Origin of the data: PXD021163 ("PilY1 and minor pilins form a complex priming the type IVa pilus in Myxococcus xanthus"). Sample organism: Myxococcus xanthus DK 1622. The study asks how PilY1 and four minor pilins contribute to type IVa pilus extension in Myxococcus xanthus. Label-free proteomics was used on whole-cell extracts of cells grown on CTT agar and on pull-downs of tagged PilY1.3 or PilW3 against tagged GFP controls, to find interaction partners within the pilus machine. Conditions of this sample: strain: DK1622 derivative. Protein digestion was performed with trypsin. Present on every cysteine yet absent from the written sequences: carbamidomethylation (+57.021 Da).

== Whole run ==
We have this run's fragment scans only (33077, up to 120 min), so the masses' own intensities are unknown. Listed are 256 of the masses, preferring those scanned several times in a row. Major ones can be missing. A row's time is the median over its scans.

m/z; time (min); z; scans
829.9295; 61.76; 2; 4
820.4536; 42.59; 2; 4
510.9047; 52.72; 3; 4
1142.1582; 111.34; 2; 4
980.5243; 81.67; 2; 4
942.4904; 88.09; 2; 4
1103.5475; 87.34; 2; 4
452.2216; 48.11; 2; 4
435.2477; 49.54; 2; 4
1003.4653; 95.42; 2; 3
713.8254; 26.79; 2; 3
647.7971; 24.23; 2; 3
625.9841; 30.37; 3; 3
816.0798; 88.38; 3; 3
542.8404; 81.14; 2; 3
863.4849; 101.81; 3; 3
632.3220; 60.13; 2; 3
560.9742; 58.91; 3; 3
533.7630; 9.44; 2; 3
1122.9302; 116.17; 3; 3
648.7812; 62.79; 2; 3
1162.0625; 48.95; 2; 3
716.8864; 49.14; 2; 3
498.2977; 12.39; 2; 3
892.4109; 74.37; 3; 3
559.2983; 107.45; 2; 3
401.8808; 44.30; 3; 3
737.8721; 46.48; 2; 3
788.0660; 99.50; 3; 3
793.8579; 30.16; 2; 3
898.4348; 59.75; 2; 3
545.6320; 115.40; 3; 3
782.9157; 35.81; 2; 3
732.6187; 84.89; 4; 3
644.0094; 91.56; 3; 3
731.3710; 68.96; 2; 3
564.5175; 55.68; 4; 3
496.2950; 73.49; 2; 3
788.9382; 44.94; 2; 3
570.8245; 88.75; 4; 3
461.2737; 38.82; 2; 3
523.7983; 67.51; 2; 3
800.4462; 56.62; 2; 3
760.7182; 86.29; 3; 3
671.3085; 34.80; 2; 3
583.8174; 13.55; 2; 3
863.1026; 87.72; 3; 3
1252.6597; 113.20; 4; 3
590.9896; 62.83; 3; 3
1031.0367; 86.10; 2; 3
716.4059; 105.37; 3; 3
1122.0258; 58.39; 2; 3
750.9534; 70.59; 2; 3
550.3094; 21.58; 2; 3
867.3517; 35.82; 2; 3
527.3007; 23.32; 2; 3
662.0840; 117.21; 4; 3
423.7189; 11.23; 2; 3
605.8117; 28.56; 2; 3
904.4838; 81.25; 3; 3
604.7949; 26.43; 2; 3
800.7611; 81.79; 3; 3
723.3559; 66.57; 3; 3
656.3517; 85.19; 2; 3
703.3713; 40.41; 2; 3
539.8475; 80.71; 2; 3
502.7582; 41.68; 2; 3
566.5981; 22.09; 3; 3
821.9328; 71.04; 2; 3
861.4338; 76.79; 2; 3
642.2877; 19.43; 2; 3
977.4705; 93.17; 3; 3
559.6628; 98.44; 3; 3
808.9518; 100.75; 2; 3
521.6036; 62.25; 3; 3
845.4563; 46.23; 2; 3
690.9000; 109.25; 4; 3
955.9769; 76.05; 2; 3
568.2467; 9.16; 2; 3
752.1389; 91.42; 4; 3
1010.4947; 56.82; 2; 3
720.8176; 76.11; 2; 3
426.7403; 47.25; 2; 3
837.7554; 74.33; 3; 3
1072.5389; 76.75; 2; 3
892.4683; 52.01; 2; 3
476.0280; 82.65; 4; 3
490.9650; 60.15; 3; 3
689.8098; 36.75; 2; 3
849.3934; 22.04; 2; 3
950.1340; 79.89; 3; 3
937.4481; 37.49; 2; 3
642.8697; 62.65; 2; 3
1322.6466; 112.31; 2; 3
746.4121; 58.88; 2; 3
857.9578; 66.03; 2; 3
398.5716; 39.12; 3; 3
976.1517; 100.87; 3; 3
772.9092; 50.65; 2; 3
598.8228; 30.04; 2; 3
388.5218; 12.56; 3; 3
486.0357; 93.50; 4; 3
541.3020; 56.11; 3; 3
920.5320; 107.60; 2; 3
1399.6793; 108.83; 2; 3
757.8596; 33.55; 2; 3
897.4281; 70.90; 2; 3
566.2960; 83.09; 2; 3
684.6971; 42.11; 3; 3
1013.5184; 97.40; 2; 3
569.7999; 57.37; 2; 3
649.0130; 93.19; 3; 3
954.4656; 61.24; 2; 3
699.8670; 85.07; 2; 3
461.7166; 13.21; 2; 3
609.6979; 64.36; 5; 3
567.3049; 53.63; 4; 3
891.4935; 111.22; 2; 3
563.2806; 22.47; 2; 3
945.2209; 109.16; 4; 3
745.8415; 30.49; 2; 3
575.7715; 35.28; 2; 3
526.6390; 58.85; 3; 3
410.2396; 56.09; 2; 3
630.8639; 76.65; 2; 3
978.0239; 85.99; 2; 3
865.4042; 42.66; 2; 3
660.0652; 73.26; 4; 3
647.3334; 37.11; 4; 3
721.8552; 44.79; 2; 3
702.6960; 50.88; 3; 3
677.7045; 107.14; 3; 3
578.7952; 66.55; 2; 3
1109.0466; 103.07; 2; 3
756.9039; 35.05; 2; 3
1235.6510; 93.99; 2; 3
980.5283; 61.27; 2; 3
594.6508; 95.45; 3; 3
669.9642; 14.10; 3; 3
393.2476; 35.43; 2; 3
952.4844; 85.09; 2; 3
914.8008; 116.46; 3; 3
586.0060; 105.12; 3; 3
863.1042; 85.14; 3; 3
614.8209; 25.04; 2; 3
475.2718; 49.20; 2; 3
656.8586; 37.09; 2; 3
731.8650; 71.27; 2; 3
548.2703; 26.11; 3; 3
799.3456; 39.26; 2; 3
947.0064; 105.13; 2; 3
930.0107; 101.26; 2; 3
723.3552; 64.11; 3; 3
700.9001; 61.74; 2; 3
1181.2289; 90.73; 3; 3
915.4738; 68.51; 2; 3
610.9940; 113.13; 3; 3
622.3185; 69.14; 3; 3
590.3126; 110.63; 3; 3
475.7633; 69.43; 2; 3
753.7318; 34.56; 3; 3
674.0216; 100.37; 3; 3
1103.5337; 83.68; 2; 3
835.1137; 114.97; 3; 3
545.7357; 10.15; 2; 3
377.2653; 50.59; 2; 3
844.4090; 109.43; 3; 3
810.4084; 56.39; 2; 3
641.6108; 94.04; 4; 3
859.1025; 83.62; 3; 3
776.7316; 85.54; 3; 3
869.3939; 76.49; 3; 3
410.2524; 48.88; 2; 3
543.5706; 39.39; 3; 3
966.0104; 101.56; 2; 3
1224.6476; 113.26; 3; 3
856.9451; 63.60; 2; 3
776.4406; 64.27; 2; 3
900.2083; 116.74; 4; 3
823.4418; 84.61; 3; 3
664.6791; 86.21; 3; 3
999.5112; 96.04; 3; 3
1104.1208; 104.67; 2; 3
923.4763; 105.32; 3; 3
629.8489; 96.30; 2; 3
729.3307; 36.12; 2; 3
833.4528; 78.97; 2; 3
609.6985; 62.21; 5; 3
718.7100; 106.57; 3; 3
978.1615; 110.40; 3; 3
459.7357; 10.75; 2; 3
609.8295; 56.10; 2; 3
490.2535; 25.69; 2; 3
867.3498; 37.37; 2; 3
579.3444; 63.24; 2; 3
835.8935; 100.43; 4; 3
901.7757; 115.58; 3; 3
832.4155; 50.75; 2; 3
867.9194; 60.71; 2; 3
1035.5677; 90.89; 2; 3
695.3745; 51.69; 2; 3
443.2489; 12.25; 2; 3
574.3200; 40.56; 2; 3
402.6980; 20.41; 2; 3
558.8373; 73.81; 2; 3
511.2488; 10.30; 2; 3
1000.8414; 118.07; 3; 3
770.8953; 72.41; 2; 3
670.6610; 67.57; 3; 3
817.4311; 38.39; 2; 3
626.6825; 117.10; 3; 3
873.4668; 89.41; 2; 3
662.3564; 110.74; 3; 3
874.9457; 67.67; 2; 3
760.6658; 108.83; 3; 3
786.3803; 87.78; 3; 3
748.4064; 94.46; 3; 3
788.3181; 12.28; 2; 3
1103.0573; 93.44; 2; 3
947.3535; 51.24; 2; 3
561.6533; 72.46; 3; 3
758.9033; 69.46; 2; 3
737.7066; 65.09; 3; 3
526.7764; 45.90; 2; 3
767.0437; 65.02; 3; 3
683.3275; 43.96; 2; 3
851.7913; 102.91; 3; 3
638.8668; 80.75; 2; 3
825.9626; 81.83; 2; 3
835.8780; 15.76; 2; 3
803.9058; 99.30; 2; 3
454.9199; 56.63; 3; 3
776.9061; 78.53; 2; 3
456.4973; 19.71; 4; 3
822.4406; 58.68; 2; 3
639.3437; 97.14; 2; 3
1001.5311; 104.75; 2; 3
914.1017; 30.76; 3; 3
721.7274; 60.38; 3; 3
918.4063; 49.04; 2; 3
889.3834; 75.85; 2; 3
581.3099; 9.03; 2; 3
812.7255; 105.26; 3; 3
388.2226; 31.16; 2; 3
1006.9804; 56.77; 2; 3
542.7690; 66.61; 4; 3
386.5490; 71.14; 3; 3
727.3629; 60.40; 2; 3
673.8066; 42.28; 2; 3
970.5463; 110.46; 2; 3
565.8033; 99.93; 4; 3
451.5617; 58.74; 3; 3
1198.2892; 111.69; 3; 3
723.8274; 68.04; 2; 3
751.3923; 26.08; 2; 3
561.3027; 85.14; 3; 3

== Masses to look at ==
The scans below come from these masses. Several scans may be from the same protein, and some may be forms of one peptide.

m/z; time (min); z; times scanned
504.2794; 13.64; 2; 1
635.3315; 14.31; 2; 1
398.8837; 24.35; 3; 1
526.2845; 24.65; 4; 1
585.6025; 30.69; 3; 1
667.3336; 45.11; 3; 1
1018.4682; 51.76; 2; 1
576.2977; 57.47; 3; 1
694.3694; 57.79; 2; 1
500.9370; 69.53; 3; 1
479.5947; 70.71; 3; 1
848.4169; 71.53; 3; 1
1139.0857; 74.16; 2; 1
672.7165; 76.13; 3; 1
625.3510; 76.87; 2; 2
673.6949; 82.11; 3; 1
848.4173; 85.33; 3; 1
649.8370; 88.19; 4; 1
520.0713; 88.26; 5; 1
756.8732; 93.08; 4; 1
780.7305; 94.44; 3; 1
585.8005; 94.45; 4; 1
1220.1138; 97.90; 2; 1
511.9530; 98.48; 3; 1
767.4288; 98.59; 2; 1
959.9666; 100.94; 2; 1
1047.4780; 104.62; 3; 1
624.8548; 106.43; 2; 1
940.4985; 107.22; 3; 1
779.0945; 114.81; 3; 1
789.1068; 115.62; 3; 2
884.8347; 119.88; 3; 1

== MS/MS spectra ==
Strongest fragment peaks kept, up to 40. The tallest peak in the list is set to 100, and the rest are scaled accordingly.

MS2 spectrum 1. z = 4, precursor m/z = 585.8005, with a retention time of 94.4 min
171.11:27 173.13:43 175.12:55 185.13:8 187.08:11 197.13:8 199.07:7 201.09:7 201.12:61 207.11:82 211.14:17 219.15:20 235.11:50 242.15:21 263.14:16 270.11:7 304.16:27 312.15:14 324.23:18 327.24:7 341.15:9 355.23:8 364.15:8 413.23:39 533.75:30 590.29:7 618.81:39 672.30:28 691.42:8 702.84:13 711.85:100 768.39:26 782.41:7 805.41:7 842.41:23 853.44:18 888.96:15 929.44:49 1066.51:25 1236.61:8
Identified fragments: 175.12 [y1]; 413.23 [y3]; 207.11 [y3^2]; 672.30 [y6]; 842.41 [y8]; 929.44 [y9]; 1066.51 [y10]; 533.75 [y10^2]; 590.29 [y11^2]; 1236.61 [y12]; 618.81 [y12^2]; 711.85 [y13^2]; 768.39 [y14^2]; 853.44 [y16^2]; 888.96 [y17^2]; 235.11 [b2]; 364.15 [b3]; 805.41 [b8]; 702.84 [y13-18^2]; 171.11 [GL internal]; 173.13 [SL-28 internal]; 185.13 [LA internal]; 201.09 [AE internal]; 201.12 [SL internal]; 242.15 [LAG internal]; 355.23 [LAGL internal]
Candidate peptides: {"YAESLAGLIWGLHSGLSGDTHR": 0.99}
From: Amidohydrolase family protein (MXAN_0094, Q1DG46)

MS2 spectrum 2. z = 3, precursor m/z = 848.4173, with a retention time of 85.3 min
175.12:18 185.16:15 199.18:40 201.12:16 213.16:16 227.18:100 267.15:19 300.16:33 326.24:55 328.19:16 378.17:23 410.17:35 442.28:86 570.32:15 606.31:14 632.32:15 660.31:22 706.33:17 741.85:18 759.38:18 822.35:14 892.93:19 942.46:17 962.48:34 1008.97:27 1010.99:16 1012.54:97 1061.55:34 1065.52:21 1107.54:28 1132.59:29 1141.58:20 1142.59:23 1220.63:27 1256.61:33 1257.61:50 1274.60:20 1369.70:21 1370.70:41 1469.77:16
Identified fragments: 606.31 [y6]; 962.48 [y10]; 1061.55 [y11]; 1132.59 [y12]; 892.93 [y18^2]; 942.46 [y19^2]; 1010.99 [y20^2]; 410.17 [b3]; 660.31 [b5]; 759.38 [b6]; 1274.60 [b11]; 706.33 [b12^2]; 741.85 [b13^2]; 267.15 [a2]; 632.32 [a5]
Candidate peptides: {"FFDLHVMNAAQHAVDGALTGDSVK": 0.90}
From: Glutathione S-transferase family protein (MXAN_4035, Q1D559)
Likely interfering peptide: LLVLDEPTSGLDPLGR (2+), giving 175.12 [y1]; 227.18 [b2]; 326.24 [b3]; 442.28 [y4]; 1012.54 [y10]; 1141.58 [y11]; 1256.61 [y12]; 1369.70 [y13]

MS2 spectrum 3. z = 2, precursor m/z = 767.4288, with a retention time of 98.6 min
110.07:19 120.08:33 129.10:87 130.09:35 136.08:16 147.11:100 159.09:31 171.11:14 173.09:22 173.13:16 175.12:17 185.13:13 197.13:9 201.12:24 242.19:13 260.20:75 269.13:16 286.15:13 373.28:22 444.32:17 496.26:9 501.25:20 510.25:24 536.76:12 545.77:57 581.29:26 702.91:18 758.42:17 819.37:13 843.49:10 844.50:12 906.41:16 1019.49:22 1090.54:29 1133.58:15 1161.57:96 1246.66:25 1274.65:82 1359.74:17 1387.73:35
Identified fragments: 147.11 [y1]; 260.20 [y2]; 373.28 [y3]; 444.32 [y4]; 702.91 [y12^2]; 286.15 [b2]; 819.37 [b6]; 906.41 [b7]; 1019.49 [b8]; 510.25 [b8^2]; 1090.54 [b9]; 545.77 [b9^2]; 1161.57 [b10]; 581.29 [b10^2]; 1274.65 [b11]; 1387.73 [b12]; 129.10 [y1-18]; 130.09 [y1-17]; 242.19 [y2-18]; 269.13 [b2-17]; 501.25 [b8-18^2]; 536.76 [b9-18^2]; 1133.58 [a10]; 1246.66 [a11]; 1359.74 [a12]; 758.42 [precursor-18^2]; 173.13 [SL-28 internal]; 185.13 [LA internal]; 201.12 [SL internal]; 120.08 [F immonium]; 159.09 [W immonium]
Candidate peptides: {"ERWFAESLAALLK": 0.99}
From: Amidohydrolase family protein (MXAN_0094, Q1DG46)

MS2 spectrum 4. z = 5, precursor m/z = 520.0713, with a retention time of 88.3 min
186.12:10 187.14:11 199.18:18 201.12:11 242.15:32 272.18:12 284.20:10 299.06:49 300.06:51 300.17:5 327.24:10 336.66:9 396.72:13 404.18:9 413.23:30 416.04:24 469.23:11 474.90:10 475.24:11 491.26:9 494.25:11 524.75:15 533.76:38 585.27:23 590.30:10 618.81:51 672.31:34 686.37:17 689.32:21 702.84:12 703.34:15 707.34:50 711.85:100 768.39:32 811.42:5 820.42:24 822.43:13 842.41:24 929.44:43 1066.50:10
Compared with scan 1, the neutral mass is about 256.15 Da heavier. The peaks in common include scan 1's y8, y9, y10, y10^2, y11^2, y12^2, y13^2 and y14^2. Shifted by that mass: that scan's b2 to 491.26 (b5 here).
Identified fragments: 413.23 [y3]; 585.27 [y5]; 672.31 [y6]; 336.66 [y6^2]; 842.41 [y8]; 929.44 [y9]; 1066.50 [y10]; 533.76 [y10^2]; 590.30 [y11^2]; 618.81 [y12^2]; 711.85 [y13^2]; 474.90 [y13^3]; 768.39 [y14^2]; 491.26 [b5]; 707.34 [b7]; 820.42 [b8]; 524.75 [y10-18^2]; 702.84 [y13-18^2]; 703.34 [y13-17^2]; 689.32 [b7-18]; 186.12 [GK internal]; 201.12 [SL internal]; 242.15 [LAG internal]; 272.18 [IW-28 internal]; 284.20 [GLI internal]; 300.17 [IW internal]; 494.25 [WGLH internal]; 475.24 [y13^3 iso1]
Candidate peptides: {"AGKYAESLAGLIWGLHSGLSGDTHR": 0.99}
From: Amidohydrolase family protein (MXAN_0094, Q1DG46)

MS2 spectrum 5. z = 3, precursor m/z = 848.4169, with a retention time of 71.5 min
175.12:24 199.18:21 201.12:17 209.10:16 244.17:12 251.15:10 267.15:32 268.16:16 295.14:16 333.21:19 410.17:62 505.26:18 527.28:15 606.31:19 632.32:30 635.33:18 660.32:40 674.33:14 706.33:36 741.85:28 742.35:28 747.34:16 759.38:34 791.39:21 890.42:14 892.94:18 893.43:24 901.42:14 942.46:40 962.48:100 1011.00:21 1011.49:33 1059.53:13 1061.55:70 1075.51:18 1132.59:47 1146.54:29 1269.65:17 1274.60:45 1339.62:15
The same precursor as scan 2, but 14 min earlier. Shared peaks include that scan's b13^2, y6, y10, y11, y12, y18^2, y19^2 and y20^2.
Identified fragments: 333.21 [y3]; 505.26 [y5]; 606.31 [y6]; 962.48 [y10]; 1061.55 [y11]; 1132.59 [y12]; 1269.65 [y13]; 635.33 [y13^2]; 892.94 [y18^2]; 942.46 [y19^2]; 1011.00 [y20^2]; 295.14 [b2]; 410.17 [b3]; 660.32 [b5]; 759.38 [b6]; 890.42 [b7]; 1075.51 [b9]; 1146.54 [b10]; 1274.60 [b11]; 706.33 [b12^2]; 741.85 [b13^2]; 791.39 [b14^2]; 1011.49 [b19-17^2]; 267.15 [a2]; 632.32 [a5]; 209.10 [HA internal]; 251.15 [LH internal]; 742.35 [b13^2 iso1]; 893.43 [y18^2 iso1]
Candidate peptides: {"FFDLHVMNAAQHAVDGALTGDSVK": 0.99}
From: Glutathione S-transferase family protein (MXAN_4035, Q1D559)

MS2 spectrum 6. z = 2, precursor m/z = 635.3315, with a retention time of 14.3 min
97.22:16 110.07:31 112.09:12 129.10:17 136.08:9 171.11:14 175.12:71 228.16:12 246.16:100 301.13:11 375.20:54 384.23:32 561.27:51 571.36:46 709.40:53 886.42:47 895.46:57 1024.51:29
Identified fragments: 175.12 [y1]; 246.16 [y2]; 375.20 [y3]; 561.27 [y5]; 886.42 [y8]; 171.11 [b2]; 384.23 [b4]; 709.40 [b7]; 895.46 [b9]; 1024.51 [b10]; 112.09 [R-17 immonium]
Candidate peptides: {"VAGRPLDADEAR": 0.99}
From: o-succinylbenzoate synthase (menC, Q1D6J8)

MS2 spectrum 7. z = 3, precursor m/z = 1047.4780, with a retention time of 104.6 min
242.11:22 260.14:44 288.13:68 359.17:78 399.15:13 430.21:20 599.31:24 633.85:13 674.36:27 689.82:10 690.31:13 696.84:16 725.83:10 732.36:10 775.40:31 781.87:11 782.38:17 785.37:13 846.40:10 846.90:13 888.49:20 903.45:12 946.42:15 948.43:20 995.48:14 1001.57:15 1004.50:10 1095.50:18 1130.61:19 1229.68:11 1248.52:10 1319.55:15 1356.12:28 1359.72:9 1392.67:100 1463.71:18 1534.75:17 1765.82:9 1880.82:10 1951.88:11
Identified fragments: 599.31 [y4]; 785.37 [y6]; 948.43 [y7]; 1095.50 [y8]; 1392.67 [y11]; 696.84 [y11^2]; 1463.71 [y12]; 732.36 [y12^2]; 1534.75 [y13]; 1765.82 [y15]; 1880.82 [y16]; 1951.88 [y17]; 1356.12 [y24^2]; 288.13 [b2]; 359.17 [b3]; 430.21 [b4]; 260.14 [a2]; 399.15 [PGED internal]
Candidate peptides: {"TWAAPGEDFTLADCAAAPSLFYADWTHR": 0.90}
From: Glutathione S-transferase family protein (MXAN_4035, Q1D559)

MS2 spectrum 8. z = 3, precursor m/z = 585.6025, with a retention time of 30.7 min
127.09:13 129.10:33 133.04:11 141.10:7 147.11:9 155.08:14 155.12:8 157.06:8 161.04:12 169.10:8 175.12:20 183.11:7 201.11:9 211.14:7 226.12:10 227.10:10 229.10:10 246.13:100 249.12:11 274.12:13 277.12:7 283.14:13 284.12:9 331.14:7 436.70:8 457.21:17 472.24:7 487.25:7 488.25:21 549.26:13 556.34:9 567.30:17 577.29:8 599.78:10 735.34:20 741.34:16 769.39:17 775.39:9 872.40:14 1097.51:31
Identified fragments: 175.12 [y1]; 735.34 [y6]; 872.40 [y7]; 436.70 [y7^2]; 1097.51 [y9]; 549.26 [y9^2]; 599.78 [y10^2]; 741.34 [y13^2]; 274.12 [b2]; 331.14 [b3]; 133.04 [a1]; 246.13 [a2]; 127.09 [GP-28 internal]; 155.08 [GP internal]; 226.12 [PQ internal]; 227.10 [PE internal]; 284.12 [GPE internal]
Candidate peptides: {"CIGPETPQHSAEWSR": 0.99}
From: Glutathione S-transferase family protein (MXAN_4035, Q1D559)

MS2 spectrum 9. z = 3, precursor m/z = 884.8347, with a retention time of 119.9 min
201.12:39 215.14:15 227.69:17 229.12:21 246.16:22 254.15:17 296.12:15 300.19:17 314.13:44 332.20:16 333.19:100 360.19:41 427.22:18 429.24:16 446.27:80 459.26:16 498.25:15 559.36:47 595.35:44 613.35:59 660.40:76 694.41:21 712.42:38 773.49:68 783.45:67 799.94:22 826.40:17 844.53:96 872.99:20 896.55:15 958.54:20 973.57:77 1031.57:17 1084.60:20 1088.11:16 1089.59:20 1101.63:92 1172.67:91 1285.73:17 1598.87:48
Identified fragments: 246.16 [y2]; 333.19 [y3]; 446.27 [y4]; 559.36 [y5]; 660.40 [y6]; 773.49 [y7]; 844.53 [y8]; 973.57 [y9]; 1101.63 [y10]; 1172.67 [y11]; 1598.87 [y15]; 799.94 [y15^2]; 201.12 [b2]; 300.19 [b3]; 429.24 [b4]; 613.35 [b6]; 712.42 [b7]; 783.45 [b8]; 896.55 [b9]; 1084.60 [y10-17]; 595.35 [b6-18]; 694.41 [b7-18]; 215.14 [LT internal]; 229.12 [VE internal]; 296.12 [PSE-18 internal]; 314.13 [PSE internal]; 427.22 [PSEL internal]
Candidate peptides: {"SLVELAVALSAPSELAQEALTLLSAR": 0.99}
From: Wire protein (MXAN_0634, Q1DEM1)

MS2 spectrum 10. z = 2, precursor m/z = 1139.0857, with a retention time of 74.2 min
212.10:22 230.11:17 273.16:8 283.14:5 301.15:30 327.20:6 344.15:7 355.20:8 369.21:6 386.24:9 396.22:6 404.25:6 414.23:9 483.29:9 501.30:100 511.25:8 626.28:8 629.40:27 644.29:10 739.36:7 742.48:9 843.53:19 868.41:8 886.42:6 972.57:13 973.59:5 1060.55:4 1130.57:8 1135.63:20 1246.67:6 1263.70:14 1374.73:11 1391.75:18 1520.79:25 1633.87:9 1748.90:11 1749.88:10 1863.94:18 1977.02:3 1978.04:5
Identified fragments: 404.25 [y4]; 501.30 [y5]; 629.40 [y6]; 742.48 [y7]; 843.53 [y8]; 972.57 [y9]; 1135.63 [y10]; 1263.70 [y11]; 1391.75 [y12]; 1520.79 [y13]; 1633.87 [y14]; 1748.90 [y15]; 1863.94 [y16]; 1977.02 [y17]; 230.11 [b3]; 301.15 [b4]; 414.23 [b5]; 644.29 [b7]; 886.42 [b9]; 386.24 [y4-18]; 483.29 [y5-18]; 1246.67 [y11-17]; 1374.73 [y12-17]; 212.10 [b3-18]; 283.14 [b4-18]; 396.22 [b5-18]; 511.25 [b6-18]; 626.28 [b7-18]; 739.36 [b8-18]; 868.41 [b9-18]; 273.16 [a4]; 1130.57 [precursor-17^2]; 344.15 [LDD internal]; 355.20 [PSGL internal]
Candidate peptides: {"GTAALDDLEQQYETLKPSGLK": 0.99}
From: Amidohydrolase family protein (MXAN_0094, Q1DG46)

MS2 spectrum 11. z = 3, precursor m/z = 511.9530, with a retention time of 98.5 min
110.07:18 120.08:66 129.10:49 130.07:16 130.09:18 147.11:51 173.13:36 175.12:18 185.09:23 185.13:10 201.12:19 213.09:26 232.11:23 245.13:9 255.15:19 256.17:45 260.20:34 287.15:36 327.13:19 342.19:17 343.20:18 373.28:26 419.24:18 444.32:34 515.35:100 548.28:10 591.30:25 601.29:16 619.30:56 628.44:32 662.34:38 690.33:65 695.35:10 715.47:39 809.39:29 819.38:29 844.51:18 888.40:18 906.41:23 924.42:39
The same neutral mass as scan 3, at another charge and at about the same time. Shared peaks include that scan's b6, b7, y1, y2, y3 and y4.
Identified fragments: 147.11 [y1]; 260.20 [y2]; 373.28 [y3]; 444.32 [y4]; 515.35 [y5]; 628.44 [y6]; 715.47 [y7]; 844.51 [y8]; 619.30 [b4]; 690.33 [b5]; 819.38 [b6]; 906.41 [b7]; 129.10 [y1-18]; 130.09 [y1-17]; 601.29 [b4-18]; 888.40 [b7-18]; 591.30 [a4]; 662.34 [a5]; 173.13 [SL-28 internal]; 185.13 [LA internal]; 201.12 [SL internal]; 256.17 [LAA internal]; 343.20 [SLAA internal]; 120.08 [F immonium]
Candidate peptides: {"ERWFAESLAALLK": 0.99}
From: Amidohydrolase family protein (MXAN_0094, Q1DG46)

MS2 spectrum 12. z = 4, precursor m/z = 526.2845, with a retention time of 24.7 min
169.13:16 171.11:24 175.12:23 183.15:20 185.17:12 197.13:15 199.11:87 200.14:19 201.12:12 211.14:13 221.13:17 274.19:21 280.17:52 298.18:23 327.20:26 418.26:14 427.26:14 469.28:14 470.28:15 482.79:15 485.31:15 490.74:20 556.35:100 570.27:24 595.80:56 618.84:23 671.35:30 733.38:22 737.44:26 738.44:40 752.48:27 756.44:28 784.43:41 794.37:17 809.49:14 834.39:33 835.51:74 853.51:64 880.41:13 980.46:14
Identified fragments: 175.12 [y1]; 570.27 [y5]; 794.37 [y7]; 980.46 [y9]; 490.74 [y9^2]; 595.80 [y11^2]; 671.35 [b6]; 784.43 [b7]; 756.44 [a7]
Candidate peptides: {"RDLQSAIKPLSVSHGHNSR": 0.90}
From: Isopenicillin N epimerase (cefD, Q1D0C8)

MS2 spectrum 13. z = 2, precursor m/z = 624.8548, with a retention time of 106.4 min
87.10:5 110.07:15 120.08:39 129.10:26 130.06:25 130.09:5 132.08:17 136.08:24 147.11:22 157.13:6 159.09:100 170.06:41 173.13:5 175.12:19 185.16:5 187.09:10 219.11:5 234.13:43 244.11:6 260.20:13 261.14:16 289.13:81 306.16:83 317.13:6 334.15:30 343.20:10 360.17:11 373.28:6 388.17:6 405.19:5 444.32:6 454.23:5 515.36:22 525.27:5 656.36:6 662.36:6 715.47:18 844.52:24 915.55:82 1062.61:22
Compared with scan 11, the neutral mass is about 285.14 Da lighter. Shared peaks include scan 11's y1, y2, y3, y4, y5, y7 and y8. Shifted by that mass: scan 11's b4 to 334.15 (b2 here), b5 to 405.19 (b3 here).
Identified fragments: 147.11 [y1]; 260.20 [y2]; 373.28 [y3]; 444.32 [y4]; 515.36 [y5]; 715.47 [y7]; 844.52 [y8]; 915.55 [y9]; 1062.61 [y10]; 334.15 [b2]; 405.19 [b3]; 129.10 [y1-18]; 130.09 [y1-17]; 306.16 [a2]; 219.11 [FA internal]; 343.20 [SLAA internal]; 120.08 [F immonium]; 159.09 [W immonium]
Candidate peptides: {"WFAESLAALLK": 0.99}
From: Amidohydrolase family protein (MXAN_0094, Q1DG46)

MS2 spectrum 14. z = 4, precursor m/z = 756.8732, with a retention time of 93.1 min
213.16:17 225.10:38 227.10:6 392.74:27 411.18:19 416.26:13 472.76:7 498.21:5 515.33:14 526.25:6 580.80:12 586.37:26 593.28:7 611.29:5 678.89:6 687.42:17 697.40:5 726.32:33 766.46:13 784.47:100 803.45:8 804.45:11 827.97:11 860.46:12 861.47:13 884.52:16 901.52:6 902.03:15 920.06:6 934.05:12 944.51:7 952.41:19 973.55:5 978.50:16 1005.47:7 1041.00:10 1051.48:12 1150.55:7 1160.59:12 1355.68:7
Identified fragments: 416.26 [y3]; 515.33 [y4]; 586.37 [y5]; 687.42 [y6]; 784.47 [y7]; 392.74 [y7^2]; 944.51 [y8]; 472.76 [y8^2]; 225.10 [b2]; 411.18 [b3]; 498.21 [b4]; 611.29 [b5]; 726.32 [b6]; 952.41 [b8]; 1051.48 [b9]; 526.25 [b9^2]; 1150.55 [b10]; 1005.47 [b18^2]; 1041.00 [b19^2]; 766.46 [y7-18]; 978.50 [y18-18^2]; 593.28 [b5-18]; 213.16 [VL internal]; 227.10 [PE internal]
Candidate peptides: {"SHWSLDPEVVFLNHGSFGACPTAVLQR": 0.99}
From: Isopenicillin N epimerase (cefD, Q1D0C8)

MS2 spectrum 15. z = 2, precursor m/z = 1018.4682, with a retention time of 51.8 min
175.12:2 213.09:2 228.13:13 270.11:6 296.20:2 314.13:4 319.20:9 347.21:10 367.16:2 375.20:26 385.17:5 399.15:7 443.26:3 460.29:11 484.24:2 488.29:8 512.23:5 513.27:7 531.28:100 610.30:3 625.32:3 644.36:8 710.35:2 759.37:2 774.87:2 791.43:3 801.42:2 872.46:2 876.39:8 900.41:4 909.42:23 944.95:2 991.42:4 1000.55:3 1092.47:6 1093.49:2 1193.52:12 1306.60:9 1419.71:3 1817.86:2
Identified fragments: 175.12 [y1]; 610.30 [y5]; 876.39 [y7]; 991.42 [y8]; 1092.47 [y9]; 1193.52 [y10]; 1306.60 [y11]; 710.35 [y12^2]; 774.87 [y13^2]; 909.42 [y16^2]; 944.95 [y17^2]; 900.41 [y16-18^2]; 270.11 [PGD internal]; 399.15 [PGDE internal]; 512.23 [PGDEL internal]; 625.32 [PGDELL internal]
Candidate peptides: {"FAPGDELLTTDHEYNASR": 0.99}
From: Isopenicillin N epimerase (cefD, Q1D0C8)

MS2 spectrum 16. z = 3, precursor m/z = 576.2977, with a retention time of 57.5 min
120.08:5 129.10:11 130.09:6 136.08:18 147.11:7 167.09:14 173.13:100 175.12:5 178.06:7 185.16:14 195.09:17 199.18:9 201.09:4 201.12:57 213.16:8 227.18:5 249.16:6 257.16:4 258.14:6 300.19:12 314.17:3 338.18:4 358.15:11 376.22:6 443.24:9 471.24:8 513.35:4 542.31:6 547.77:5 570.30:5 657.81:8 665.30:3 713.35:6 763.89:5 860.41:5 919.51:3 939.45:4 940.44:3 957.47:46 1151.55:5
Identified fragments: 147.11 [y1]; 376.22 [y3]; 713.35 [y6]; 860.41 [y7]; 957.47 [y8]; 547.77 [y9^2]; 1151.55 [y10]; 657.81 [y11^2]; 763.89 [y13^2]; 201.12 [b2]; 300.19 [b3]; 129.10 [y1-18]; 130.09 [y1-17]; 257.16 [y2-18]; 258.14 [y2-17]; 939.45 [y8-18]; 940.44 [y8-17]; 173.13 [a2]; 167.09 [GH-28 internal]; 185.16 [LV-28 internal]; 195.09 [GH internal]; 213.16 [LV internal]; 358.15 [YGH internal]; 471.24 [LYGH internal]; 120.08 [F immonium]; 136.08 [Y immonium]
Candidate peptides: {"SLVLYGHPFSSYTQK": 0.99}
From: Glutathione S-transferase family protein (MXAN_4035, Q1D559)

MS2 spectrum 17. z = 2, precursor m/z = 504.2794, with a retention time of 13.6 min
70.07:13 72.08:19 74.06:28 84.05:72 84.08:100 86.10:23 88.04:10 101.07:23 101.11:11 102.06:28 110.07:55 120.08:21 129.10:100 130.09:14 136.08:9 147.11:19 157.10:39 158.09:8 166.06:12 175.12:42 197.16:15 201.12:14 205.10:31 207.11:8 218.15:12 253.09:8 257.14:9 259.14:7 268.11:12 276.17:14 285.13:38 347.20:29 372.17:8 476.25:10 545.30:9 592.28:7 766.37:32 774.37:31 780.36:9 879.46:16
Identified fragments: 147.11 [y1]; 218.15 [y2]; 766.37 [y7]; 879.46 [y8]; 129.10 [y1-18]; 130.09 [y1-17]; 201.12 [y2-17]; 101.11 [a1]; 74.06 [T immonium]; 84.08 [K-17 immonium]; 86.10 [L/I immonium]; 88.04 [D immonium]; 120.08 [F immonium]
Candidate peptides: {"KIANDTFAK": 0.99}
From: Amidohydrolase family protein (MXAN_0094, Q1DG46)

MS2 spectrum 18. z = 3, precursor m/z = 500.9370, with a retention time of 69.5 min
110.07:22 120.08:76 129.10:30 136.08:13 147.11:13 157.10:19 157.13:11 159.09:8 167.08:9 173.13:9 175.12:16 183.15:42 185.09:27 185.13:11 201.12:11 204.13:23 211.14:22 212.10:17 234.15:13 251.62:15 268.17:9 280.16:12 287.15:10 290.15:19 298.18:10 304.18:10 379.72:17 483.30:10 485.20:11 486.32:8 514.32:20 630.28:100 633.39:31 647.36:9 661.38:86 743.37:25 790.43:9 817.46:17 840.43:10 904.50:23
Identified fragments: 290.15 [y2]; 251.62 [y4^2]; 630.28 [y6]; 743.37 [y7]; 840.43 [y8]; 304.18 [b2]; 514.32 [b4]; 661.38 [b5]; 379.72 [b6^2]; 485.20 [y4-17]; 287.15 [b2-17]; 486.32 [a4]; 633.39 [a5]; 183.15 [PL-28 internal]; 211.14 [PL internal]; 268.17 [PLG internal]; 120.08 [F immonium]
Candidate peptides: {"FRPLFPLGAPDRD": 0.99}
From: Glutathione S-transferase family protein (MXAN_4035, Q1D559)

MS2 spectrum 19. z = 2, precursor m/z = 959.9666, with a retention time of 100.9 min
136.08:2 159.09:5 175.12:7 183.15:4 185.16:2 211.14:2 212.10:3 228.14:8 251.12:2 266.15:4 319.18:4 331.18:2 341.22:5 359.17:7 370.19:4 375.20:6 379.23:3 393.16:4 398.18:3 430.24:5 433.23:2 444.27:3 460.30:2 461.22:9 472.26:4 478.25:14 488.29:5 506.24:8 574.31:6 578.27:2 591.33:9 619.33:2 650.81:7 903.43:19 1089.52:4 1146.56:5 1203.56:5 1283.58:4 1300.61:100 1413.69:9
Identified fragments: 175.12 [y1]; 578.27 [y5]; 903.43 [y8]; 1089.52 [y9]; 1203.56 [y11]; 1300.61 [y12]; 650.81 [y12^2]; 1413.69 [y13]; 393.16 [b4]; 506.24 [b5]; 619.33 [b6]; 1283.58 [y12-17]; 251.12 [a2]; 478.25 [a5]; 591.33 [a6]; 183.15 [LP-28 internal]; 211.14 [LP internal]; 212.10 [PGG internal]; 228.14 [GGL internal]; 341.22 [GGLL internal]; 359.17 [MGGL internal]; 398.18 [PGGW internal]; 159.09 [W immonium]
Candidate peptides: {"FMGGLLPGGWPEVMASNR": 0.90}
From: Isopenicillin N epimerase (cefD, Q1D0C8)

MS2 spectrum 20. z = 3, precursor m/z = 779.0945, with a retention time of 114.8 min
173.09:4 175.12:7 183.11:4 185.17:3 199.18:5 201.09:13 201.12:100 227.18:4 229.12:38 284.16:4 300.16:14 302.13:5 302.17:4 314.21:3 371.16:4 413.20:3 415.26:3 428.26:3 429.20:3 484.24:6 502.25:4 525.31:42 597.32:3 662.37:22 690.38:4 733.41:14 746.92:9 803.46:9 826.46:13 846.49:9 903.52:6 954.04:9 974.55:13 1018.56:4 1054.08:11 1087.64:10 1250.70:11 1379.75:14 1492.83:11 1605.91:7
Identified fragments: 175.12 [y1]; 428.26 [y4]; 525.31 [y5]; 662.37 [y6]; 733.41 [y7]; 846.49 [y8]; 974.55 [y9]; 1087.64 [y10]; 1250.70 [y11]; 1379.75 [y12]; 690.38 [y12^2]; 1492.83 [y13]; 746.92 [y13^2]; 1605.91 [y14]; 803.46 [y14^2]; 903.52 [y16^2]; 954.04 [y17^2]; 1018.56 [y18^2]; 1054.08 [y19^2]; 229.12 [b2]; 300.16 [b3]; 429.20 [b4]; 201.12 [a2]; 173.09 [AE-28 internal]; 199.18 [II-28 internal]; 201.09 [AE internal]; 227.18 [II internal]; 284.16 [TSI-18 internal]; 302.13 [AET internal]; 302.17 [TSI internal]; 314.21 [SII internal]; 415.26 [TSII internal]
Candidate peptides: {"DIAETSIIIEYLQLAHPGPVR": 0.99}
From: Glutathione S-transferase family protein (MXAN_4035, Q1D559)

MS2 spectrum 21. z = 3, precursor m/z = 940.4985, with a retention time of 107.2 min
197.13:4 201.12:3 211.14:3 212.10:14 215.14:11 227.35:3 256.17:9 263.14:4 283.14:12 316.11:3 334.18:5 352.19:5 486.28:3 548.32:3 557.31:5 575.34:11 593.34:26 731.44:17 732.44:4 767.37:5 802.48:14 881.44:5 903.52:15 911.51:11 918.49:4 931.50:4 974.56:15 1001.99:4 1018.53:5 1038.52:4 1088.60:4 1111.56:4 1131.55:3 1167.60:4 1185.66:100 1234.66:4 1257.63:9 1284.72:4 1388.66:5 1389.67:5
Identified fragments: 731.44 [y7]; 802.48 [y8]; 903.52 [y9]; 974.56 [y10]; 1088.60 [y11]; 1185.66 [y12]; 593.34 [y12^2]; 1284.72 [y13]; 256.17 [b3]; 1388.66 [b15]; 557.31 [b6-18]; 197.13 [VP internal]; 201.12 [TV internal]; 212.10 [PN internal]; 283.14 [PNA internal]; 1389.67 [b15 iso1]
Candidate peptides: {"AALATFVGADADDLGFVPNATAGVSTVLR": 0.90}
From: Isopenicillin N epimerase (cefD, Q1D0C8)

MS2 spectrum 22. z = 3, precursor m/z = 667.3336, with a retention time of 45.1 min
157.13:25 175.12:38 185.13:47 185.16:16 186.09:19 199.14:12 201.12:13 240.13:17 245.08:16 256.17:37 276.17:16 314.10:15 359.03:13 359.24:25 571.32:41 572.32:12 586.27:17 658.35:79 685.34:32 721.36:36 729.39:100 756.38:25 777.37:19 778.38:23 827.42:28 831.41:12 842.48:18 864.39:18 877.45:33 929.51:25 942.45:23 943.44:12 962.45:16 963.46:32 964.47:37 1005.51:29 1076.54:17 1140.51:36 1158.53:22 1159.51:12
Identified fragments: 175.12 [y1]; 359.24 [y3]; 571.32 [y5]; 658.35 [y6]; 729.39 [y7]; 842.48 [y8]; 929.51 [y9]; 586.27 [b5]; 685.34 [b6]; 756.38 [b7]; 827.42 [b8]; 942.45 [b9]; 1158.53 [b11]; 1140.51 [b11-18]; 157.13 [LA-28 internal]; 185.13 [LA internal]; 201.12 [TV internal]; 245.08 [DE internal]
Candidate peptides: {"RAPCTVAADESLASPDALR": 0.99}
From: o-succinylbenzoate synthase (menC, Q1D6J8)
Likely interfering peptide: GVTAGAGVGVDFQR (2+), giving 721.36 [y6]; 877.45 [y8]; 1005.51 [y10]; 1076.54 [y11]

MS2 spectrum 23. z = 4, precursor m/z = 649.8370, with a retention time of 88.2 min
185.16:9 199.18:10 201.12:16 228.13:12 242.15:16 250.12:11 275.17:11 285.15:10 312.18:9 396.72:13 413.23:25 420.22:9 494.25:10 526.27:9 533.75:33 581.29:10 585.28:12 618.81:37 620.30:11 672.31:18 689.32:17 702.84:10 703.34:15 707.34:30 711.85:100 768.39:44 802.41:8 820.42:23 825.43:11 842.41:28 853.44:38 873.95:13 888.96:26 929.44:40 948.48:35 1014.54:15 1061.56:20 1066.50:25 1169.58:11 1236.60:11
Same neutral mass as scan 4, at another charge and at about the same time. Shared peaks include that scan's y6, y8, y9, y10, y10^2, y12^2, y13^2 and y14^2.
Identified fragments: 312.18 [y2]; 413.23 [y3]; 585.28 [y5]; 672.31 [y6]; 842.41 [y8]; 929.44 [y9]; 1066.50 [y10]; 533.75 [y10^2]; 1236.60 [y12]; 618.81 [y12^2]; 711.85 [y13^2]; 768.39 [y14^2]; 853.44 [y16^2]; 888.96 [y17^2]; 420.22 [b4]; 620.30 [b6]; 707.34 [b7]; 820.42 [b8]; 948.48 [b10]; 1061.56 [b11]; 581.29 [y11-18^2]; 702.84 [y13-18^2]; 703.34 [y13-17^2]; 689.32 [b7-18]; 802.41 [b8-18]; 201.12 [SL internal]; 242.15 [LAG internal]; 494.25 [WGLH internal]
Candidate peptides: {"AGKYAESLAGLIWGLHSGLSGDTHR": 0.99}
From: Amidohydrolase family protein (MXAN_0094, Q1DG46)

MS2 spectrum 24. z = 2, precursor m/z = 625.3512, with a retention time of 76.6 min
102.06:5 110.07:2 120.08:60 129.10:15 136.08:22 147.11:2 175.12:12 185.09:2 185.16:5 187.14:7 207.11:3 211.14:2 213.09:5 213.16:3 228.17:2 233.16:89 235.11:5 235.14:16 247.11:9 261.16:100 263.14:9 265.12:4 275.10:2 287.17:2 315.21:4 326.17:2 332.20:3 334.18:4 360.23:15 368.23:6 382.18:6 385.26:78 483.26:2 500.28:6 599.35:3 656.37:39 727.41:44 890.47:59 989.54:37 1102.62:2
Identified fragments: 175.12 [y1]; 385.26 [y3]; 500.28 [y4]; 599.35 [y5]; 656.37 [y6]; 727.41 [y7]; 890.47 [y8]; 989.54 [y9]; 1102.62 [y10]; 261.16 [b2]; 360.23 [b3]; 368.23 [y3-17]; 483.26 [y4-17]; 233.16 [a2]; 185.09 [DP-28 internal]; 185.16 [LV-28 internal]; 207.11 [YA-28 internal]; 211.14 [PL internal]; 213.09 [DP internal]; 213.16 [LV internal]; 235.11 [YA internal]; 235.14 [VY-28 internal]; 263.14 [VY internal]; 326.17 [DPL internal]; 334.18 [VYA internal]; 120.08 [F immonium]; 136.08 [Y immonium]
Candidate peptides: {"FLVYAGVDPLR": 0.99}
From: Amidohydrolase family protein (MXAN_0094, Q1DG46)

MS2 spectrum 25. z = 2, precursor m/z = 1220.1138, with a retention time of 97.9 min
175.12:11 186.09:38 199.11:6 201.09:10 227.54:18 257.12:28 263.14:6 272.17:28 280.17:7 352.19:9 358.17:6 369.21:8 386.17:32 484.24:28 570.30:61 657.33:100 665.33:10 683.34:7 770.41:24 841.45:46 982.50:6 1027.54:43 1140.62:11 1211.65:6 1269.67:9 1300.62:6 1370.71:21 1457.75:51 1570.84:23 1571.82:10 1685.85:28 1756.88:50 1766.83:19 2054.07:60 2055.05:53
Identified fragments: 175.12 [y1]; 272.17 [y2]; 570.30 [y5]; 657.33 [y6]; 770.41 [y7]; 841.45 [y8]; 1027.54 [y9]; 1140.62 [y10]; 1269.67 [y11]; 1370.71 [y12]; 1457.75 [y13]; 1685.85 [y15]; 1756.88 [y16]; 2054.07 [y19]; 186.09 [b2]; 257.12 [b3]; 386.17 [b4]; 683.34 [b7]; 982.50 [b10]; 665.33 [b7-18]; 358.17 [a4]; 199.11 [PT internal]; 201.09 [AE internal]; 369.21 [PTVA internal]; 484.24 [PTVAD internal]
Candidate peptides: {"NAAEPTVADISTELWAISPSNPR": 0.99}
From: Lipoprotein (MXAN_2194, Q1DAA6)

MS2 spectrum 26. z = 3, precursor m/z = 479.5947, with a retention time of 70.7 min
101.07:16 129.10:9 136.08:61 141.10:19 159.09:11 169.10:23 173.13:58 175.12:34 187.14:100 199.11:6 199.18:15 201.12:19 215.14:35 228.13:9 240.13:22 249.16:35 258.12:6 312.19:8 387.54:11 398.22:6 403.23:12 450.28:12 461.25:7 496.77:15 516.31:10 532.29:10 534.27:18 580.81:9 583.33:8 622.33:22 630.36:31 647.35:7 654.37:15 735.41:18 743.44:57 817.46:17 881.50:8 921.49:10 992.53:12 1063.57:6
Identified fragments: 175.12 [y1]; 450.28 [y3]; 622.33 [y5]; 735.41 [y6]; 921.49 [y7]; 461.25 [y7^2]; 992.53 [y8]; 496.77 [y8^2]; 1063.57 [y9]; 532.29 [y9^2]; 580.81 [y10^2]; 387.54 [y10^3]; 249.16 [a2]; 240.13 [PAA internal]; 136.08 [Y immonium]; 159.09 [W immonium]
Candidate peptides: {"LYPAAWLGDKFR": 0.99}
From: Amidohydrolase family protein (MXAN_0094, Q1DG46)

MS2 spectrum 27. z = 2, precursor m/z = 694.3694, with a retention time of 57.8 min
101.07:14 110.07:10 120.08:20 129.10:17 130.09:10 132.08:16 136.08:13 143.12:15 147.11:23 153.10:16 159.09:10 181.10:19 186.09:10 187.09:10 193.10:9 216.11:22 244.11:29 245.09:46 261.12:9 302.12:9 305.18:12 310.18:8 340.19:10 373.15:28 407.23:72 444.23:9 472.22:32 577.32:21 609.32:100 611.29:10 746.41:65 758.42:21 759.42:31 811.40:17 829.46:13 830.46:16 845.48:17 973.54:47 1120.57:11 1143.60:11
Identified fragments: 147.11 [y1]; 310.18 [y2]; 407.23 [y3]; 746.41 [y6]; 845.48 [y7]; 973.54 [y9]; 1120.57 [y10]; 609.32 [y11^2]; 472.22 [b5]; 129.10 [y1-18]; 130.09 [y1-17]; 577.32 [y11-64^2]; 153.10 [b2-18]; 143.12 [a2]; 444.23 [a5]; 245.09 [PM[+15.9949] internal]; 261.12 [PY internal]; 302.12 [PM[+15.9949]G internal]; 340.19 [PLE internal]; 373.15 [PM[+15.9949]GA internal]; 136.08 [Y immonium]
Candidate peptides: {"GLPM[+15.9949]GAVPLEPYK": 0.99}
From: Amidohydrolase family protein (MXAN_0094, Q1DG46)

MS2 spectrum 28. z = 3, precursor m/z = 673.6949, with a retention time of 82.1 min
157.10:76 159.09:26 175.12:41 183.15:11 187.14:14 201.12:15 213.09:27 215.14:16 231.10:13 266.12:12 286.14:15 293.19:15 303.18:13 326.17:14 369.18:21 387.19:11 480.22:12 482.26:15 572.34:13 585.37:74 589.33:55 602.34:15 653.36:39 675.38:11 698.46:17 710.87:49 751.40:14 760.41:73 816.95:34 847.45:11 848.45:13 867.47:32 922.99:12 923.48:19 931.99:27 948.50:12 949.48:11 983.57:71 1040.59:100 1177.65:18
Identified fragments: 175.12 [y1]; 585.37 [y5]; 293.19 [y5^2]; 698.46 [y6]; 983.57 [y9]; 1040.59 [y10]; 1177.65 [y11]; 589.33 [y11^2]; 653.36 [y13^2]; 710.87 [y14^2]; 760.41 [y15^2]; 816.95 [y16^2]; 867.47 [y17^2]; 931.99 [y18^2]; 157.10 [b2]; 286.14 [b3]; 387.19 [b4]; 922.99 [b19^2]; 751.40 [y15-18^2]; 923.48 [y18-17^2]; 369.18 [b4-18]; 482.26 [b5-18]; 187.14 [TL-28 internal]; 201.12 [LS internal]; 213.09 [ET-18 internal]; 215.14 [TL internal]; 231.10 [ET internal]; 266.12 [GAH internal]
Candidate peptides: {"GVETLVDGAHGPGMLPLSLR": 0.99}
From: Isopenicillin N epimerase (cefD, Q1D0C8)

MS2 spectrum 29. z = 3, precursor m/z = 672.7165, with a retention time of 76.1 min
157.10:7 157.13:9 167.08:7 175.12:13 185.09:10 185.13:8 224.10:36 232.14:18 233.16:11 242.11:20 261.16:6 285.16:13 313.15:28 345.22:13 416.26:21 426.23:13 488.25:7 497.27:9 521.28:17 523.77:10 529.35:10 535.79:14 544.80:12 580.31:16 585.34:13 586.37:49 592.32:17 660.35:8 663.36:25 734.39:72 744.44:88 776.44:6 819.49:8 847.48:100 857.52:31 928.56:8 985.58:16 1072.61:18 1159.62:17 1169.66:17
Identified fragments: 175.12 [y1]; 232.14 [y2]; 345.22 [y3]; 416.26 [y4]; 529.35 [y5]; 586.37 [y6]; 744.44 [y8]; 857.52 [y9]; 928.56 [y10]; 985.58 [y11]; 1072.61 [y12]; 1169.66 [y13]; 585.34 [y13^2]; 521.28 [b6]; 592.32 [b7]; 663.36 [b8]; 734.39 [b9]; 847.48 [b10]; 544.80 [b13^2]; 1159.62 [b14]; 580.31 [b14^2]; 535.79 [b13-18^2]; 819.49 [a10]; 157.10 [PS-28 internal]; 157.13 [LA-28 internal]; 167.08 [PS-18 internal]; 185.09 [PS internal]; 185.13 [LA internal]; 224.10 [PSG-18 internal]; 242.11 [PSG internal]; 313.15 [PSGA internal]; 426.23 [PSGAL internal]; 497.27 [PSGALA internal]
Candidate peptides: {"AGAAHLAAALPSGALASGLAIGR": 0.99}
From: o-succinylbenzoate synthase (menC, Q1D6J8)

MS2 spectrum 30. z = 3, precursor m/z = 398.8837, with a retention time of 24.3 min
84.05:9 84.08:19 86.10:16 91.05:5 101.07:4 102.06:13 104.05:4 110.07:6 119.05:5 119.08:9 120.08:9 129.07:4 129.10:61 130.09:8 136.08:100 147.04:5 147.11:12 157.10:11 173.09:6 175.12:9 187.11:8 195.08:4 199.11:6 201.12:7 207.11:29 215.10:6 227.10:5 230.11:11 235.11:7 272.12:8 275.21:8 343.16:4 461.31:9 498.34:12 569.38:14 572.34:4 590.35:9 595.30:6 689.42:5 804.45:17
Identified fragments: 147.11 [y1]; 275.21 [y2]; 461.31 [y4]; 590.35 [y5]; 689.42 [y6]; 804.45 [y7]; 235.11 [b2]; 129.10 [y1-18]; 130.09 [y1-17]; 572.34 [y5-18]; 207.11 [a2]; 101.07 [AG-28 internal]; 129.07 [AG internal]; 157.10 [GV internal]; 187.11 [SV internal]; 215.10 [VD internal]; 272.12 [GVD internal]; 343.16 [AGVD internal]; 84.05 [E-18 immonium]; 84.08 [K-17 immonium]; 102.06 [E immonium]; 136.08 [Y immonium]
Candidate peptides: {"YAGVDVESVKK": 0.99}
From: Amidohydrolase family protein (MXAN_0094, Q1DG46)

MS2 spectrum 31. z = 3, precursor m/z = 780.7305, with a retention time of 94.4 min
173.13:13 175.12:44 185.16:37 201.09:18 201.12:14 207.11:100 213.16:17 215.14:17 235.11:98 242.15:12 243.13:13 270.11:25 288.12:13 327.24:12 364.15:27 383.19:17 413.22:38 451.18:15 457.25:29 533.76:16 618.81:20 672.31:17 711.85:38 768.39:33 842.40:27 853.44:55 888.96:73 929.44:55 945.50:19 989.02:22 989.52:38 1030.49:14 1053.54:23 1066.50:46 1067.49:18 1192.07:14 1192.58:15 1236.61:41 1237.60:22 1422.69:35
Same neutral mass as scan 1, at another charge and at about the same time. Shared peaks include that scan's y10, y10^2, y12, y12^2, y13^2, y14^2, y16^2 and y17^2.
Identified fragments: 175.12 [y1]; 413.22 [y3]; 207.11 [y3^2]; 672.31 [y6]; 929.44 [y9]; 1066.50 [y10]; 533.76 [y10^2]; 1236.61 [y12]; 618.81 [y12^2]; 1422.69 [y13]; 711.85 [y13^2]; 768.39 [y14^2]; 853.44 [y16^2]; 888.96 [y17^2]; 945.50 [y18^2]; 989.02 [y19^2]; 1053.54 [y20^2]; 235.11 [b2]; 364.15 [b3]; 451.18 [b4]; 173.13 [SL-28 internal]; 201.09 [AE internal]; 201.12 [SL internal]; 242.15 [LAG internal]; 270.11 [AES-18 internal]; 288.12 [AES internal]; 989.52 [y19^2 iso1]
Candidate peptides: {"YAESLAGLIWGLHSGLSGDTHR": 0.99}
From: Amidohydrolase family protein (MXAN_0094, Q1DG46)

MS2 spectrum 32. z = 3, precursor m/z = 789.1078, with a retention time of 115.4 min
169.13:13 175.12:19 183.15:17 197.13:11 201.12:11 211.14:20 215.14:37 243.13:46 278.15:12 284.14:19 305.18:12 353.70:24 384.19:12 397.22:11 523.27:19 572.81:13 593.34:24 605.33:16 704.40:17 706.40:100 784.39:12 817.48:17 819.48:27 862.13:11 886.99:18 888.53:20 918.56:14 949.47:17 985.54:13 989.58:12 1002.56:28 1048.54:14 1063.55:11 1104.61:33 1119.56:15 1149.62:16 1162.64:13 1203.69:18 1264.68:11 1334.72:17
Identified fragments: 175.12 [y1]; 305.18 [y5^2]; 706.40 [y6]; 353.70 [y6^2]; 819.48 [y7]; 918.56 [y8]; 989.58 [y9]; 1104.61 [y10]; 1203.69 [y11]; 886.99 [y17^2]; 211.14 [b2]; 397.22 [b3]; 593.34 [b5]; 1063.55 [b10]; 1162.64 [b11]; 183.15 [a2]; 169.13 [PV-28 internal]; 197.13 [PV internal]; 201.12 [VT internal]; 284.14 [PW internal]; 384.19 [PSAQ internal]
Candidate peptides: {"LPWPVPSAQSVVDAVLPHVTPR": 0.99}
From: Isopenicillin N epimerase (cefD, Q1D0C8)
Likely interfering peptide: LEANFNALVDLVMK (2+), giving 243.13 [b2]; 278.15 [y2]; 605.33 [y5]; 704.40 [y6]; 817.48 [y7]; 1002.56 [y9]; 1334.72 [y12]

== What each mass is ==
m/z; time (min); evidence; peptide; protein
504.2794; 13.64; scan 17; KIANDTFAK; Amidohydrolase family protein (Q1DG46)
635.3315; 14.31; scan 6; VAGRPLDADEAR; menC
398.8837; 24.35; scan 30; YAGVDVESVKK; Amidohydrolase family protein (Q1DG46)
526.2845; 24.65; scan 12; RDLQSAIKPLSVSHGHNSR; cefD
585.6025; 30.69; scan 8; CIGPETPQHSAEWSR; Glutathione S-transferase family protein (Q1D559)
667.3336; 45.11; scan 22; RAPCTVAADESLASPDALR; menC
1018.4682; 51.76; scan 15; FAPGDELLTTDHEYNASR; cefD
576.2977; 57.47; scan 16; SLVLYGHPFSSYTQK; Glutathione S-transferase family protein (Q1D559)
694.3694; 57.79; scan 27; GLPM[+15.9949]GAVPLEPYK; Amidohydrolase family protein (Q1DG46)
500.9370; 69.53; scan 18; FRPLFPLGAPDRD; Glutathione S-transferase family protein (Q1D559)
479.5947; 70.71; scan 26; LYPAAWLGDKFR; Amidohydrolase family protein (Q1DG46)
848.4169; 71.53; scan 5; FFDLHVMNAAQHAVDGALTGDSVK; Glutathione S-transferase family protein (Q1D559)
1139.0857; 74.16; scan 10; GTAALDDLEQQYETLKPSGLK; Amidohydrolase family protein (Q1DG46)
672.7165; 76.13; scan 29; AGAAHLAAALPSGALASGLAIGR; menC
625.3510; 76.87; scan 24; FLVYAGVDPLR; Amidohydrolase family protein (Q1DG46)
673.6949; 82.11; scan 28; GVETLVDGAHGPGMLPLSLR; cefD
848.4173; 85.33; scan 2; FFDLHVMNAAQHAVDGALTGDSVK; Glutathione S-transferase family protein (Q1D559)
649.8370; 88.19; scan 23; AGKYAESLAGLIWGLHSGLSGDTHR; Amidohydrolase family protein (Q1DG46)
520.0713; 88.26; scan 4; AGKYAESLAGLIWGLHSGLSGDTHR; Amidohydrolase family protein (Q1DG46)
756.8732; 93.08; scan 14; SHWSLDPEVVFLNHGSFGACPTAVLQR; cefD
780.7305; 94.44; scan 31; YAESLAGLIWGLHSGLSGDTHR; Amidohydrolase family protein (Q1DG46)
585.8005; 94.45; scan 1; YAESLAGLIWGLHSGLSGDTHR; Amidohydrolase family protein (Q1DG46)
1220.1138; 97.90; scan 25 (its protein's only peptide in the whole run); NAAEPTVADISTELWAISPSNPR; Lipoprotein (Q1DAA6) (rests on one peptide)
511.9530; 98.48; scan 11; ERWFAESLAALLK; Amidohydrolase family protein (Q1DG46)
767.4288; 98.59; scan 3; ERWFAESLAALLK; Amidohydrolase family protein (Q1DG46)
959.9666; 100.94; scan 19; FMGGLLPGGWPEVMASNR; cefD
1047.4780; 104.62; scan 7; TWAAPGEDFTLADCAAAPSLFYADWTHR; Glutathione S-transferase family protein (Q1D559)
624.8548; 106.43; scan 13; WFAESLAALLK; Amidohydrolase family protein (Q1DG46)
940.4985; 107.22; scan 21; AALATFVGADADDLGFVPNATAGVSTVLR; cefD
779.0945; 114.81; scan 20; DIAETSIIIEYLQLAHPGPVR; Glutathione S-transferase family protein (Q1D559)
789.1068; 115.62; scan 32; LPWPVPSAQSVVDAVLPHVTPR; cefD
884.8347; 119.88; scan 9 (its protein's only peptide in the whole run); SLVELAVALSAPSELAQEALTLLSAR; Wire protein (Q1DEM1) (rests on one peptide)

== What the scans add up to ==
- Scans 1, 3, 4, 10, 11, 13, 17, 23, 24, 26, 27, 30 and 31: 10 peptides of Amidohydrolase family protein (MXAN_0094, Q1DG46). These scans cover residues 24-48, 109-152, 184-196, 250-262 and 321-340 of its 358 residues.
- Scans 2, 5, 7, 8, 16, 18 and 20: 6 peptides of Glutathione S-transferase family protein (MXAN_4035, Q1D559). These scans cover residues 2-16, 32-46, 62-82, 100-123, 150-177 and 208-220 of its 220 residues.
- Scans 6, 22 and 29: 3 peptides of o-succinylbenzoate synthase (menC, Q1D6J8). These scans cover residues 183-194, 254-272 and 330-352 of its 386 residues.
- Scans 12, 14, 15, 19, 21, 28 and 32: 7 peptides of Isopenicillin N epimerase (cefD, Q1D0C8). These scans cover residues 7-33, 62-90, 94-111, 130-151, 181-200, 228-246 and 277-294 of its 394 residues.